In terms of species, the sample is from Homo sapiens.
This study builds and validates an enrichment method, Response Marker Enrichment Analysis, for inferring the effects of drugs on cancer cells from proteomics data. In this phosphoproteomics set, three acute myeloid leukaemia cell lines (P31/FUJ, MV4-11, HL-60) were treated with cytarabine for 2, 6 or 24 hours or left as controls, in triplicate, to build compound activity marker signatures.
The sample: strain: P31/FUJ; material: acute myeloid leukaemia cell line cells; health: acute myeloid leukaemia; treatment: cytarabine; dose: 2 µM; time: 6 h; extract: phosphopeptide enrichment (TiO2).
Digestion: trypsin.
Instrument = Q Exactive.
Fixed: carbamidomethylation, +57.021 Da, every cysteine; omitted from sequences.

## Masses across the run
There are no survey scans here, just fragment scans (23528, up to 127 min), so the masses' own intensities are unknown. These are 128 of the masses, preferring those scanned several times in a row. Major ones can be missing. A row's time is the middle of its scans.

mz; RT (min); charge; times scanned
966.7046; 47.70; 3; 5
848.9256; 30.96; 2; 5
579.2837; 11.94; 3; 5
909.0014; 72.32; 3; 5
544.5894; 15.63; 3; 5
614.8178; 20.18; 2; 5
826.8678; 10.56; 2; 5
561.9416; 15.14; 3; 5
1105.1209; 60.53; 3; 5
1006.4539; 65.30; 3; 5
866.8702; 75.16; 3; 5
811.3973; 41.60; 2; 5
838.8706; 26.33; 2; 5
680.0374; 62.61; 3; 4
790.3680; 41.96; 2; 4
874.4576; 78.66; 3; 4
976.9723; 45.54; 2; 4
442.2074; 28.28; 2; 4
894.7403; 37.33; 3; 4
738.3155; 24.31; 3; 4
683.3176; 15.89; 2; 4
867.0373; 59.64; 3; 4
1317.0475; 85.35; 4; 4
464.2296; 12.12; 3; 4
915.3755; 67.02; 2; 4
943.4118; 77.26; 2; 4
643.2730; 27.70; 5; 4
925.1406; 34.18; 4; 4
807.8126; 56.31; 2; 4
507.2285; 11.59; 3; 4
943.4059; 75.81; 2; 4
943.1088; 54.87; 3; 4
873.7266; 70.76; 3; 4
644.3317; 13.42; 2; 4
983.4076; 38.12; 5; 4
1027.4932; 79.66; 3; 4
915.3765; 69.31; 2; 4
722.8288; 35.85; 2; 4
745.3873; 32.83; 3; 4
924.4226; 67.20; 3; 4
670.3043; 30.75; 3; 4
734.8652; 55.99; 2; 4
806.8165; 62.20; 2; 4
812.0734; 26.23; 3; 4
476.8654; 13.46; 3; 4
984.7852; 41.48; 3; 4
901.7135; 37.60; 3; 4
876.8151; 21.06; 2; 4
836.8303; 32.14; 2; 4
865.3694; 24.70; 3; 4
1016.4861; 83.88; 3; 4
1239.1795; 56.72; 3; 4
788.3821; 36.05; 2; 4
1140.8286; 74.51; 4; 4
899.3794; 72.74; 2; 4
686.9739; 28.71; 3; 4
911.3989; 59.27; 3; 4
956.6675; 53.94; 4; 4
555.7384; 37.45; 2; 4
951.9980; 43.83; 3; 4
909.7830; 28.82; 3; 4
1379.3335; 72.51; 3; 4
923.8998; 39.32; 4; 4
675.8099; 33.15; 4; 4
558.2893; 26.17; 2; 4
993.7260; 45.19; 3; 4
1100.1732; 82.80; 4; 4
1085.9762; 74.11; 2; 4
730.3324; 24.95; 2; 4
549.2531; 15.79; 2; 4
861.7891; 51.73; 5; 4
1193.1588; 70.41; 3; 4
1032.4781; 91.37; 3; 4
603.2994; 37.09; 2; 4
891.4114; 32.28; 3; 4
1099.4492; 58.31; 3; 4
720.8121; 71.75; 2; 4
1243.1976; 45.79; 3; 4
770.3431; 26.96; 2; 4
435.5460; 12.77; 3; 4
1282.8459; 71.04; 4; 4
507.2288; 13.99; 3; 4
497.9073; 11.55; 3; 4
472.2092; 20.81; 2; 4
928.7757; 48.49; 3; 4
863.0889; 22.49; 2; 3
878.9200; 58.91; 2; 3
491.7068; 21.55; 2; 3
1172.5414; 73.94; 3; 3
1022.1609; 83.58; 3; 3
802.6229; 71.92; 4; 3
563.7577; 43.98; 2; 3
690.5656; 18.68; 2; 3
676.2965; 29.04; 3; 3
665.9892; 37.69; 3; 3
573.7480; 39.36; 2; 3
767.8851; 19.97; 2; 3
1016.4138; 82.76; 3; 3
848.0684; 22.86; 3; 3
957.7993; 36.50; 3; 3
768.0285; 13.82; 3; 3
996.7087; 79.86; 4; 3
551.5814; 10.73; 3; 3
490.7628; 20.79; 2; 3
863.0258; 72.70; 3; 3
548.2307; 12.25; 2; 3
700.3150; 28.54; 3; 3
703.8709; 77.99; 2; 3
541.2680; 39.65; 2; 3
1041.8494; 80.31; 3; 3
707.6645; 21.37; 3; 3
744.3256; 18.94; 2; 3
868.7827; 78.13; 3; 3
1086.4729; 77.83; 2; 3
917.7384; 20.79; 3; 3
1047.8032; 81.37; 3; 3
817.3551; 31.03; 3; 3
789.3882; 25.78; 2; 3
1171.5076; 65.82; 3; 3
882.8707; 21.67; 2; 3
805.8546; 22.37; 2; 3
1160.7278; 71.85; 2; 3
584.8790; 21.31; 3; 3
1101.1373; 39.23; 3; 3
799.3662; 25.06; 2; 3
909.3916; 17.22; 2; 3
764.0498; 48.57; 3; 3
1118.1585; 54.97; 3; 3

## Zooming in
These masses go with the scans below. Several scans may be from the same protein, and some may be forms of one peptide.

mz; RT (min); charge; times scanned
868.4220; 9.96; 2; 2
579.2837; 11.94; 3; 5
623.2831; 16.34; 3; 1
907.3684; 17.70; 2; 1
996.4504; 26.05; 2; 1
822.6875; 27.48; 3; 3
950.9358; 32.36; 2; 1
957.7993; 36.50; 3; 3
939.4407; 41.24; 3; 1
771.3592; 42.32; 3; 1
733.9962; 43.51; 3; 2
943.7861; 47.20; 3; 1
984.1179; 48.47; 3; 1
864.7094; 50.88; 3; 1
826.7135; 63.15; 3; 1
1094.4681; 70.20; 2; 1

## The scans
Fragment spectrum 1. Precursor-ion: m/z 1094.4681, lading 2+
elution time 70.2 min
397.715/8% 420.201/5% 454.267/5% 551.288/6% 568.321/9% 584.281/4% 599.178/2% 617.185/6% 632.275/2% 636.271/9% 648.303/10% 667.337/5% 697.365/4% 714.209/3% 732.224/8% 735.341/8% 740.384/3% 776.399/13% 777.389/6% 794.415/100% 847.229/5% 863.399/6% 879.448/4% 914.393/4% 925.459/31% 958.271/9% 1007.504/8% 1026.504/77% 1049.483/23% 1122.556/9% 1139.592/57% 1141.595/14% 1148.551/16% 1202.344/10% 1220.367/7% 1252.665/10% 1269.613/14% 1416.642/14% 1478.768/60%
Peak annotations: y3 = 420.201 | y5 = 636.271 | y6 = 735.341 | y7 = 863.399 | y8 = 1049.483 | y9 = 1148.551
Likeliest peptide: [Gln->pyro-Glu]-QIANS[Phospho]QDGYVWQVTDMNR
Conf.: tentative, 50%
Alternatives: [Gln->pyro-Glu]-QIANSQDGY[Phospho]VWQVTDMNR, speculative, 35%
Same sequence; the site is what is uncertain.

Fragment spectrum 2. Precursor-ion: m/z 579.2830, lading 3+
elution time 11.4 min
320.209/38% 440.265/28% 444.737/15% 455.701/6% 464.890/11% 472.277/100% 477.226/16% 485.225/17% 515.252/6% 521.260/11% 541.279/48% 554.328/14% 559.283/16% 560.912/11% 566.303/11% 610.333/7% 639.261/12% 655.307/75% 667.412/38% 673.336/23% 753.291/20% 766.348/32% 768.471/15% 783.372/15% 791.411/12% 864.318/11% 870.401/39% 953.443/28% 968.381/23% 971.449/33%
Peak annotations: y6 = 753.291 | y8 = 968.381 | b5 = 554.328 | b6 = 667.412 | y7-H3PO4 = 783.372 | y7-NH3 = 864.318 | y8-H3PO4 = 870.401 | y9-H3PO4 = 971.449
Likeliest peptide: KKEPAITSQNS[Phospho]PEAR
Conf.: good, 90%
Alternatives: none

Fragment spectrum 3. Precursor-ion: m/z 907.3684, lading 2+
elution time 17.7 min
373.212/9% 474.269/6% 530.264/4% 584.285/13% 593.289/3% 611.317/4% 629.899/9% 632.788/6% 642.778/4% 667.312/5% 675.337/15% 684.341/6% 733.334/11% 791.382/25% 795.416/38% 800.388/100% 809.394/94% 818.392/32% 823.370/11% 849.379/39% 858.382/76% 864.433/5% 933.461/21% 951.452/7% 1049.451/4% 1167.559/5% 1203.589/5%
Peak annotations: y3 = 373.212 | y4 = 474.269 | y5 = 611.317 | y7 = 795.416 | y9 = 1049.451 | y8-H3PO4 = 864.433 | y9-H3PO4 = 951.452 | y11-H3PO4²⁺ = 593.289 | y13-H3PO4²⁺ = 733.334 | b5-H3PO4 = 530.264 | b6-H3PO4 = 667.312 | precursor-H3PO4²⁺ = 858.382
Likeliest peptide: SYIS[Phospho]PHSS[Phospho]PSHTPTR
Conf.: good, 85%
Alternatives: SYIS[Phospho]PHS[Phospho]SPSHTPTR, speculative, 5%
Same sequence; the site is what is uncertain.

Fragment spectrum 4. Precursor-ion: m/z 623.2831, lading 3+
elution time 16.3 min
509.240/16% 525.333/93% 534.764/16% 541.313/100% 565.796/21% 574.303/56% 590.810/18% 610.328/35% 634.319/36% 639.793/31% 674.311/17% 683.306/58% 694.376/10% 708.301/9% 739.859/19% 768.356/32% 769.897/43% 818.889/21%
Peak annotations: y5 = 541.313 | y6 = 708.301 | y13²⁺ = 639.793 | y14²⁺ = 683.306 | y15²⁺ = 739.859 | y16²⁺ = 768.356 | y17²⁺ = 818.889 | y6-H3PO4 = 610.328 | y13-H3PO4²⁺ = 590.810 | y14-H3PO4²⁺ = 634.319 | y14-H2O²⁺ = 674.311 | y17-H3PO4²⁺ = 769.897
Likeliest peptide: ACTGLSGPGSGSKS[Phospho]PPATR
Conf.: good, 85%
Alternatives: none

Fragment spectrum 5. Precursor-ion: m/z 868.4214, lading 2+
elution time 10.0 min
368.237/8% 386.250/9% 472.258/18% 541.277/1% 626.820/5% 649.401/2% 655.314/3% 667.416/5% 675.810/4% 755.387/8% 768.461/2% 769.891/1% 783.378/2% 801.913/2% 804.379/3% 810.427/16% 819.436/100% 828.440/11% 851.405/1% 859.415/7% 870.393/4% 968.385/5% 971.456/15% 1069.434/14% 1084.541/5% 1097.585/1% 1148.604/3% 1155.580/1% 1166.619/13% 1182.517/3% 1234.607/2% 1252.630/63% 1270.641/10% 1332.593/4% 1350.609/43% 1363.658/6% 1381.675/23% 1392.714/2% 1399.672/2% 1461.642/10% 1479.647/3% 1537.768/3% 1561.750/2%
Peak annotations: y4 = 472.258 | y8 = 968.385 | y9 = 1069.434 | y10 = 1182.517 | y12 = 1350.609 | y12²⁺ = 675.810 | y13 = 1479.647 | y14²⁺ = 804.379 | b6 = 667.416 | b7 = 768.461 | b10 = 1097.585 | b14 = 1561.750 | y5-H3PO4 = 541.277 | y6-H3PO4 = 655.314 | y7-H3PO4 = 783.378 | y9-H3PO4 = 971.456 | y10-H3PO4 = 1084.541 | y11-H3PO4 = 1155.580 | y12-H3PO4 = 1252.630 | y12-H2O = 1332.593 | y12-H3PO4²⁺ = 626.820 | y13-H3PO4 = 1381.675 | y13-H2O = 1461.642 | y14-H3PO4²⁺ = 755.387 | b6-H2O = 649.401 | b11-H3PO4 = 1166.619 | b13-H3PO4 = 1392.714 | precursor-H3PO4²⁺ = 819.436 | precursor-H2O²⁺ = 859.415
Likeliest peptide: KKEPAITSQNS[Phospho]PEAR
Conf.: firm, 99%
Alternatives: none

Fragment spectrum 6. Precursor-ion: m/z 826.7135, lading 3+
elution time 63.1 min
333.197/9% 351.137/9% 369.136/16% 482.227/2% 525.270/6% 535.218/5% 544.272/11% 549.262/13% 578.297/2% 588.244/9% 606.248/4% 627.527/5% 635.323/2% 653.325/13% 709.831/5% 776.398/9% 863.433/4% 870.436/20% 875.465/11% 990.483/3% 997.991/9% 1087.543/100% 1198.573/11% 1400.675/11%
Peak annotations: y2 = 333.197 | y4 = 549.262 | y6 = 776.398 | y7 = 875.465 | y8 = 990.483 | y9 = 1087.543 | y9²⁺ = 544.272 | y12 = 1400.675 | y15²⁺ = 870.436 | y18²⁺ = 997.991 | y10-NH3 = 1198.573 | internal-PSAPE = 482.227 | internal-PELGQ = 525.270 | internal-PELGQQ = 653.325
Likeliest peptide: QSST[Phospho]PSAPELGQQPDVNISEWK
Conf.: tentative, 45%
Alternatives: QSS[Phospho]TPSAPELGQQPDVNISEWK, speculative, 20%; QS[Phospho]STPSAPELGQQPDVNISEWK, speculative, 20%
Same sequence; the site is what is uncertain.

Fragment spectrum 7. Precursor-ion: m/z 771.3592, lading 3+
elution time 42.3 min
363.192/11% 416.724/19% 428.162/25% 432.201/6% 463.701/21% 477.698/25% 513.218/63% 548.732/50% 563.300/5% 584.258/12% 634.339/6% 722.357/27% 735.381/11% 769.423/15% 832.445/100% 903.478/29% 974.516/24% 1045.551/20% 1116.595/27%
Peak annotations: y3 = 363.192 | y5 = 563.300 | y6 = 634.339 | y7 = 735.381 | y8 = 832.445 | y8²⁺ = 416.724 | y9 = 903.478 | y10 = 974.516 | y11 = 1045.551 | y12 = 1116.595
Likeliest peptide: [Acetyl]-AEPPS[Phospho]PVHCVAAAAPTATVSEK
Conf.: good, 90%
Alternatives: none

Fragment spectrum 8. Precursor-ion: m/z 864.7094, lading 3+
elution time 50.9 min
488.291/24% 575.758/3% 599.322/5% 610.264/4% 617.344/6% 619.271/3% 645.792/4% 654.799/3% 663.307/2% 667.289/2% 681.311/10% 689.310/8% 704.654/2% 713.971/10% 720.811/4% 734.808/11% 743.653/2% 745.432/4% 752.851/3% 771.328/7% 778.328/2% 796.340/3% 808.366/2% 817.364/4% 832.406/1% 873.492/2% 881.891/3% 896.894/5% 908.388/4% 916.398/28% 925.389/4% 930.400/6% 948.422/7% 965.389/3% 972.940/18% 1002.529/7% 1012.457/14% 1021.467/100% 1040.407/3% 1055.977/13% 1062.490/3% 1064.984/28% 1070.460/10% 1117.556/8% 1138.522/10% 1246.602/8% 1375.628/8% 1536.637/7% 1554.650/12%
Peak annotations: y4 = 488.291 | y5 = 617.344 | y6 = 745.432 | y7 = 873.492 | y8 = 1002.529 | y9 = 1117.556 | y10 = 1246.602 | y11 = 1375.628 | y12²⁺ = 752.851 | y13²⁺ = 817.364 | y14²⁺ = 881.891 | y15²⁺ = 965.389 | y17²⁺ = 1070.460 | y5-H2O = 599.322 | y13-H2O²⁺ = 808.366 | y15-H3PO4²⁺ = 916.398 | y16-H3PO4²⁺ = 972.940 | y17-H3PO4²⁺ = 1021.467 | y18-H3PO4²⁺ = 1064.984 | y19-H3PO4²⁺ = 1138.522
Likeliest peptide: FAFSPLS[Phospho]EEEEEDEQKEPMLK
Conf.: firm, 99%
Alternatives: none

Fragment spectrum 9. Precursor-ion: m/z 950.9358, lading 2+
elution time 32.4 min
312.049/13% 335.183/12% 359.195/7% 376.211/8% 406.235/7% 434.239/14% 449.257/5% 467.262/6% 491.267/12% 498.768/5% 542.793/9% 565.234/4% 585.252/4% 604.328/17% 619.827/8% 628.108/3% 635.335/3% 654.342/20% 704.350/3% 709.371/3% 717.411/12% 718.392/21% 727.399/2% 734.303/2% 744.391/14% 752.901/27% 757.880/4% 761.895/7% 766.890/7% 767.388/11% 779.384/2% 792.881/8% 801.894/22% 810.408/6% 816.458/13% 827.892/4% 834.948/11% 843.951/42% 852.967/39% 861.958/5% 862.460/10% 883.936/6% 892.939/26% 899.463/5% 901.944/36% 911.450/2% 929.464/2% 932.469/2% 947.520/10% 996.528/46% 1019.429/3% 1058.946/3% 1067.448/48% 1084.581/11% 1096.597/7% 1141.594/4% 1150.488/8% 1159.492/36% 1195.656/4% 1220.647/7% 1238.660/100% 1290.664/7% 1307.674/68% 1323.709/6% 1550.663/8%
Peak annotations: y5 = 604.328 | y6 = 717.411 | y8 = 947.520 | y9 = 1084.581 | y9²⁺ = 542.793 | y10 = 1141.594 | y11 = 1238.660 | y11²⁺ = 619.827 | y13²⁺ = 767.388 | y3-NH3 = 359.195 | y11-H2O = 1220.647 | y12-H3PO4 = 1307.674 | y12-H3PO4²⁺ = 654.342 | y13-H3PO4²⁺ = 718.392 | y14-H3PO4²⁺ = 761.895 | y14-H2O²⁺ = 801.894 | b5-H3PO4 = 565.234 | precursor-H3PO4²⁺ = 901.944 | internal-PGHMVI = 635.335
Likeliest peptide: IS[Phospho]SKS[Phospho]PGHMVILDQTK
Conf.: tentative, 50%
Alternatives: ISS[Phospho]KS[Phospho]PGHMVILDQTK, tentative, 50%
Same sequence; the site is what is uncertain.

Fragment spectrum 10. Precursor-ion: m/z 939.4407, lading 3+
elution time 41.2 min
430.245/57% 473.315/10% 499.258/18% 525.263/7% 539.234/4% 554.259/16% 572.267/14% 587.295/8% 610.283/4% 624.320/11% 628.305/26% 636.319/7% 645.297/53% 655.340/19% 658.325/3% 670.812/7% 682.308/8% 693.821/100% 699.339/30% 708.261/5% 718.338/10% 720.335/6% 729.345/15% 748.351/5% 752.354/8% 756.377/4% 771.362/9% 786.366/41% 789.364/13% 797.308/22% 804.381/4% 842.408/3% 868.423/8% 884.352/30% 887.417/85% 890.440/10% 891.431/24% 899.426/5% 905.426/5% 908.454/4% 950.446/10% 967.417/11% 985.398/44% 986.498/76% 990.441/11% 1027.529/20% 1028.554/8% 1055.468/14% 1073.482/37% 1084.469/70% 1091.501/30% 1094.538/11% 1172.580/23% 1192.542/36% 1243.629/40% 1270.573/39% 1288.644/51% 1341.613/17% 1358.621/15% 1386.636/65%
Peak annotations: y4 = 430.245 | y7 = 797.308 | y8 = 884.352 | y9 = 985.398 | y10 = 1084.469 | y12 = 1270.573 | y13 = 1341.613 | b8 = 718.338 | b9 = 789.364 | b11 = 990.441 | b12 = 1091.501 | y5-H3PO4 = 499.258 | y6-H3PO4 = 628.305 | y6-H2O = 708.261 | y7-H3PO4 = 699.339 | y8-H3PO4 = 786.366 | y9-H3PO4 = 887.417 | y10-H3PO4 = 986.498 | y12-H3PO4 = 1172.580 | y13-H3PO4 = 1243.629 | y18-NH3²⁺ = 905.426 | y19-H3PO4²⁺ = 908.454 | b7-H2O = 572.267 | b9-H2O = 771.362 | b12-H2O = 1073.482 | b15-H2O = 1358.621
Likeliest peptide: GTTATSAQANSTPTSVASVVTSAES[Phospho]PASR
Conf.: firm, 99%
Alternatives: none

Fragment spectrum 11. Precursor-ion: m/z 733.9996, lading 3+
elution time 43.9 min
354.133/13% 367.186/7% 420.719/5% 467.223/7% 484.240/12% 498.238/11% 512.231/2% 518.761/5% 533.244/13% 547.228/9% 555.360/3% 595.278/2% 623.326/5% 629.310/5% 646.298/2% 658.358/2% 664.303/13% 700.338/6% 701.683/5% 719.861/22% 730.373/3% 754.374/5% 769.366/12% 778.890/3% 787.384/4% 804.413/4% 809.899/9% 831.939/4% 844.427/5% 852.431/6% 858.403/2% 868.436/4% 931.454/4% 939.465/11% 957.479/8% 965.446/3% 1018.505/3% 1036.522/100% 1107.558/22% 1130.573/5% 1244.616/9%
Peak annotations: y5 = 623.326 | y8 = 852.431 | y9 = 939.465 | y10 = 1036.522 | y10²⁺ = 518.761 | y11 = 1107.558 | y12 = 1244.616 | y14²⁺ = 719.861 | b4 = 467.223 | b5 = 595.278 | b9²⁺ = 547.228 | y10-H2O = 1018.505 | y15-H3PO4²⁺ = 754.374 | b6-H3PO4 = 664.303 | b8-H3PO4 = 858.403 | b9-H3PO4²⁺ = 498.238
Likeliest peptide: [Acetyl]-SSHLQS[Phospho]PPHAPSSAAFGFPR
Conf.: good, 90%
Alternatives: none

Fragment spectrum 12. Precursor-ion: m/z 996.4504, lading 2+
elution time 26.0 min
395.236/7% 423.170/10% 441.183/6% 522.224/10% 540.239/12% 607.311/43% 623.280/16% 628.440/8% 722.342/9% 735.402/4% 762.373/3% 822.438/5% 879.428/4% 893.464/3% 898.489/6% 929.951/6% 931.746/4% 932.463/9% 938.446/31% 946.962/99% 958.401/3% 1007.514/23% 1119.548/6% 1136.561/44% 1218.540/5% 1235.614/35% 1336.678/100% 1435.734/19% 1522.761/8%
Peak annotations: y3 = 395.236 | y5 = 607.311 | y6 = 735.402 | y7 = 822.438 | y8 = 893.464 | y9 = 1007.514 | y10 = 1136.561 | y11 = 1235.614 | y12 = 1336.678 | y13 = 1435.734 | y14 = 1522.761 | y10-NH3 = 1119.548
Likeliest peptide: SS[Phospho]QSSVTVENASKPDFTK
Conf.: tentative, 45%
Alternatives: S[Phospho]SQSSVTVENASKPDFTK, speculative, 30%; SSQS[Phospho]SVTVENASKPDFTK, speculative, 15%; SSQSS[Phospho]VTVENASKPDFTK, speculative, 5%
Same sequence; the site is what is uncertain.

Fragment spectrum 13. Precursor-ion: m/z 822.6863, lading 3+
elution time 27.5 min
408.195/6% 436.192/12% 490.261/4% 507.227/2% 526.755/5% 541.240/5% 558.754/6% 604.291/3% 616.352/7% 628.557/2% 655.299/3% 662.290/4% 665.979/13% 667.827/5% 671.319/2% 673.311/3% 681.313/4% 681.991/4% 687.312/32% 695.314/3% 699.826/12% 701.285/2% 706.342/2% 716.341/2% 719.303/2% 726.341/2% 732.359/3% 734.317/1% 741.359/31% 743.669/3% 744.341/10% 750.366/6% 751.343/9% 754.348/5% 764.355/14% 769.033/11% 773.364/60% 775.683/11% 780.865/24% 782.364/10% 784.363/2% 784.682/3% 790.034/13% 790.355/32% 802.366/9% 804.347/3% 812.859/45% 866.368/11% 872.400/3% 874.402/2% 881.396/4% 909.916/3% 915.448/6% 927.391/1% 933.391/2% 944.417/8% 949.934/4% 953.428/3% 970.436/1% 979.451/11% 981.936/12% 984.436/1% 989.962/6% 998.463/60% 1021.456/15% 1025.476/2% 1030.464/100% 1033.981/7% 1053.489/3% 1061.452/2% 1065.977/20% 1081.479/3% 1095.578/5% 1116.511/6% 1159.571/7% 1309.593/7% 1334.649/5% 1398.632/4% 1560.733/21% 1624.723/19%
Peak annotations: y4 = 490.261 | y6 = 751.343 | y7 = 866.368 | y8 = 979.451 | y9 = 1116.511 | y9²⁺ = 558.754 | y12²⁺ = 671.319 | y13 = 1398.632 | y13²⁺ = 699.826 | y14²⁺ = 764.355 | y15 = 1624.723 | y15²⁺ = 812.859 | y16²⁺ = 881.396 | y17²⁺ = 909.916 | y18²⁺ = 953.428 | y19²⁺ = 981.936 | y20²⁺ = 1030.464 | y21²⁺ = 1065.977 | y6-NH3 = 734.317 | y7-CH4SO = 802.366 | y8-CH4SO = 915.448 | y9-CH4SO²⁺ = 526.755 | y13-CH4SO = 1334.649 | y13-CH4SO²⁺ = 667.827 | y15-CH4SO = 1560.733 | y15-NH3²⁺ = 804.347 | y16-H2O²⁺ = 872.400 | y18-H2O²⁺ = 944.417 | y19-CH4SO²⁺ = 949.934 | y20-CH4SO²⁺ = 998.463 | y20-H2O²⁺ = 1021.456 | y21-CH4SO²⁺ = 1033.981 | b9-H3PO4 = 744.341 | b11-H3PO4 = 970.436 | b16-H3PO4²⁺ = 695.314 | precursor-H3PO4³⁺ = 790.034 | internal-PGSGH = 436.192
Likeliest peptide: AS[Phospho]PAPGSGHPEGPGAHLDM[Oxidation]NSLDR
Conf.: firm, 99%
Alternatives: none

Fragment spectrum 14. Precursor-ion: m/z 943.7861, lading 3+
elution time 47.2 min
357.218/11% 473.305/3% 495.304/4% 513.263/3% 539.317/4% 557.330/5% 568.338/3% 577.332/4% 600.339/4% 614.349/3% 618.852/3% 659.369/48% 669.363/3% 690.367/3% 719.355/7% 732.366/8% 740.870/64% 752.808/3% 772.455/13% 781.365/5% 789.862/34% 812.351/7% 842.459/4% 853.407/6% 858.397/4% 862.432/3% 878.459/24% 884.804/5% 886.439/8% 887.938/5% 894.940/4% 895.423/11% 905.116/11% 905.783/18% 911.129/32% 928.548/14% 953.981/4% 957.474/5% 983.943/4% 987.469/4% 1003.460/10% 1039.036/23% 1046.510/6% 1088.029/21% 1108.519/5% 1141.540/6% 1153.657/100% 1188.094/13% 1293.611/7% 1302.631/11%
Peak annotations: y6 = 659.369 | y7 = 772.455 | y9 = 928.548 | y11 = 1153.657 | y11²⁺ = 577.332 | y23²⁺ = 1293.611 | b5 = 557.330 | b6 = 614.349 | b8 = 842.459 | y12-H3PO4²⁺ = 618.852 | y16-H3PO4²⁺ = 887.938 | y20-H3PO4²⁺ = 1088.029 | y22-H3PO4²⁺ = 1188.094 | b5-H2O = 539.317 | b14-H3PO4²⁺ = 789.862 | precursor-H3PO4³⁺ = 911.129 | internal-PSSQL = 513.263
Likeliest peptide: KDLSLGLDDS[Phospho]RTNT[Phospho]PQGVLPSSQLK
Conf.: tentative, 55%
Alternatives: KDLSLGLDDSRT[Phospho]NT[Phospho]PQGVLPSSQLK, speculative, 30%
Same sequence; the site is what is uncertain.

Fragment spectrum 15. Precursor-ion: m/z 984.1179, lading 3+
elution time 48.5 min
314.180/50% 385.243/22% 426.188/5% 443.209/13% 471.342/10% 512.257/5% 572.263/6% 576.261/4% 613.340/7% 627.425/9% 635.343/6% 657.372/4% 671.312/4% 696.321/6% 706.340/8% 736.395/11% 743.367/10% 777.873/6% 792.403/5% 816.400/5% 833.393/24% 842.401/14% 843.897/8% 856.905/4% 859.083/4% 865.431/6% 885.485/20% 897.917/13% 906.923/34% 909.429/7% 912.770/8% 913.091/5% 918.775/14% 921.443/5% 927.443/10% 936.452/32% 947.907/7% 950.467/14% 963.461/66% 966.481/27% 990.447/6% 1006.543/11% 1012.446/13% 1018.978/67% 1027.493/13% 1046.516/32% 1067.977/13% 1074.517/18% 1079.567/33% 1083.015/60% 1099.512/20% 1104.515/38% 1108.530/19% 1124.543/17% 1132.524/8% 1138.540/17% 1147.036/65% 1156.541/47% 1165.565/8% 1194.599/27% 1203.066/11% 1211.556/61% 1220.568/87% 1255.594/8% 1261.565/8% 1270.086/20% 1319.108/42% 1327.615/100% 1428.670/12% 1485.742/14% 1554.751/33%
Peak annotations: y5 = 635.343 | y6 = 736.395 | y7 = 865.431 | y8 = 966.481 | y9 = 1079.567 | y10 = 1194.599 | y13 = 1485.742 | y13²⁺ = 743.367 | y17²⁺ = 1012.446 | y22²⁺ = 1319.108 | b6 = 671.312 | b8 = 927.443 | y12-NH3²⁺ = 706.340 | y14-H3PO4 = 1554.751 | y14-H3PO4²⁺ = 777.873 | y15-H3PO4²⁺ = 842.401 | y16-H3PO4²⁺ = 906.923 | y17-H3PO4²⁺ = 963.461 | y18-H3PO4²⁺ = 1027.493 | y18-NH3²⁺ = 1067.977 | y21-H3PO4²⁺ = 1220.568 | y22-H3PO4²⁺ = 1270.086 | y23-H3PO4²⁺ = 1327.615 | b8-H2O = 909.429 | internal-VDVE = 443.209
Likeliest peptide: VVDVEEQQLEES[Phospho]GPHDLTETSYLPR
Conf.: firm, 99%
Alternatives: none

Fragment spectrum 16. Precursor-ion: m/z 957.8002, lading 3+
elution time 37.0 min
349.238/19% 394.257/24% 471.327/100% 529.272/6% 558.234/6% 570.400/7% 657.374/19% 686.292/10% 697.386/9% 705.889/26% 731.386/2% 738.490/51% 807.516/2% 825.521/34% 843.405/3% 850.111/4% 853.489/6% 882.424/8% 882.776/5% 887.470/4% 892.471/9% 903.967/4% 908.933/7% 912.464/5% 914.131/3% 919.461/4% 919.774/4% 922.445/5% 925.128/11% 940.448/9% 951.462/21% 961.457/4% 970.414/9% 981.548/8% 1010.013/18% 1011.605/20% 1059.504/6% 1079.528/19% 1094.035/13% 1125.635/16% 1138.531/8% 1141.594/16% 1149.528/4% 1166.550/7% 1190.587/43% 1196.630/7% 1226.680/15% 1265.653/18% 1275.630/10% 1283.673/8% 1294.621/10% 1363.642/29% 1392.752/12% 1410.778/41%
Peak annotations: y4 = 471.327 | y5 = 570.400 | y7 = 738.490 | y8 = 825.521 | y9 = 1011.605 | y10 = 1125.635 | y11 = 1226.680 | y12²⁺ = 657.374 | y13 = 1410.778 | y13²⁺ = 705.889 | b9 = 951.462 | b10 = 1079.528 | b11 = 1166.550 | b12 = 1294.621 | y8-H2O = 807.516 | y13-H2O = 1392.752 | y13-NH3²⁺ = 697.386 | y22-H3PO4²⁺ = 1190.587 | b9-H3PO4 = 853.489 | b10-H3PO4 = 981.548 | b11-NH3 = 1149.528 | b12-H3PO4 = 1196.630 | b13-H3PO4 = 1363.642 | precursor-H3PO4³⁺ = 925.128 | internal-PPS[Phospho]PV = 558.234 | internal-PPS[Phospho]PVQ = 686.292
Likeliest peptide: KPPAPPS[Phospho]PVQSQS[Phospho]PSTNWSPAVPVKK
Conf.: good, 95%
Alternatives: none

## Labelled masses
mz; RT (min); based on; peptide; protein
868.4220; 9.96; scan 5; KKEPAITSQNS[Phospho]PEAR; TCEA1
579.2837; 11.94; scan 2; KKEPAITSQNS[Phospho]PEAR; TCEA1
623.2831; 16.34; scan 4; ACTGLSGPGSGSKS[Phospho]PPATR; CIC
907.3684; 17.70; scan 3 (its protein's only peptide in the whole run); SYIS[Phospho]PHSS[Phospho]PSHTPTR (site uncertain); ATG2B (rests on one peptide)
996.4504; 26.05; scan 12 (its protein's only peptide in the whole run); SS[Phospho]QSSVTVENASKPDFTK (site uncertain); ZNF280C (rests on one peptide)
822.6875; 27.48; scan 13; AS[Phospho]PAPGSGHPEGPGAHLDM[Oxidation]NSLDR; TOMM70
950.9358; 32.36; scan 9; IS[Phospho]SKS[Phospho]PGHMVILDQTK (site uncertain); SLTM
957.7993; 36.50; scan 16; KPPAPPS[Phospho]PVQSQS[Phospho]PSTNWSPAVPVKK; SRRM1
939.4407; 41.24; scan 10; GTTATSAQANSTPTSVASVVTSAES[Phospho]PASR; GATAD2A
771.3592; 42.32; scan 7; [Acetyl]-AEPPS[Phospho]PVHCVAAAAPTATVSEK; RSBN1L
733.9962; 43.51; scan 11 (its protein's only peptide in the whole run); [Acetyl]-SSHLQS[Phospho]PPHAPSSAAFGFPR; CEBPA (rests on one peptide)
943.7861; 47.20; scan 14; KDLSLGLDDS[Phospho]RTNT[Phospho]PQGVLPSSQLK (site uncertain); CDK13
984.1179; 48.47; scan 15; VVDVEEQQLEES[Phospho]GPHDLTETSYLPR; BRCA1
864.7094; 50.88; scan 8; FAFSPLS[Phospho]EEEEEDEQKEPMLK; TMEM87A
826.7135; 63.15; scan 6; QSST[Phospho]PSAPELGQQPDVNISEWK (site uncertain); PHKB (or a close relative)
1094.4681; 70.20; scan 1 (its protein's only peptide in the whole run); [Gln->pyro-Glu]-QIANS[Phospho]QDGYVWQVTDMNR (site uncertain); RO60 (rests on one peptide)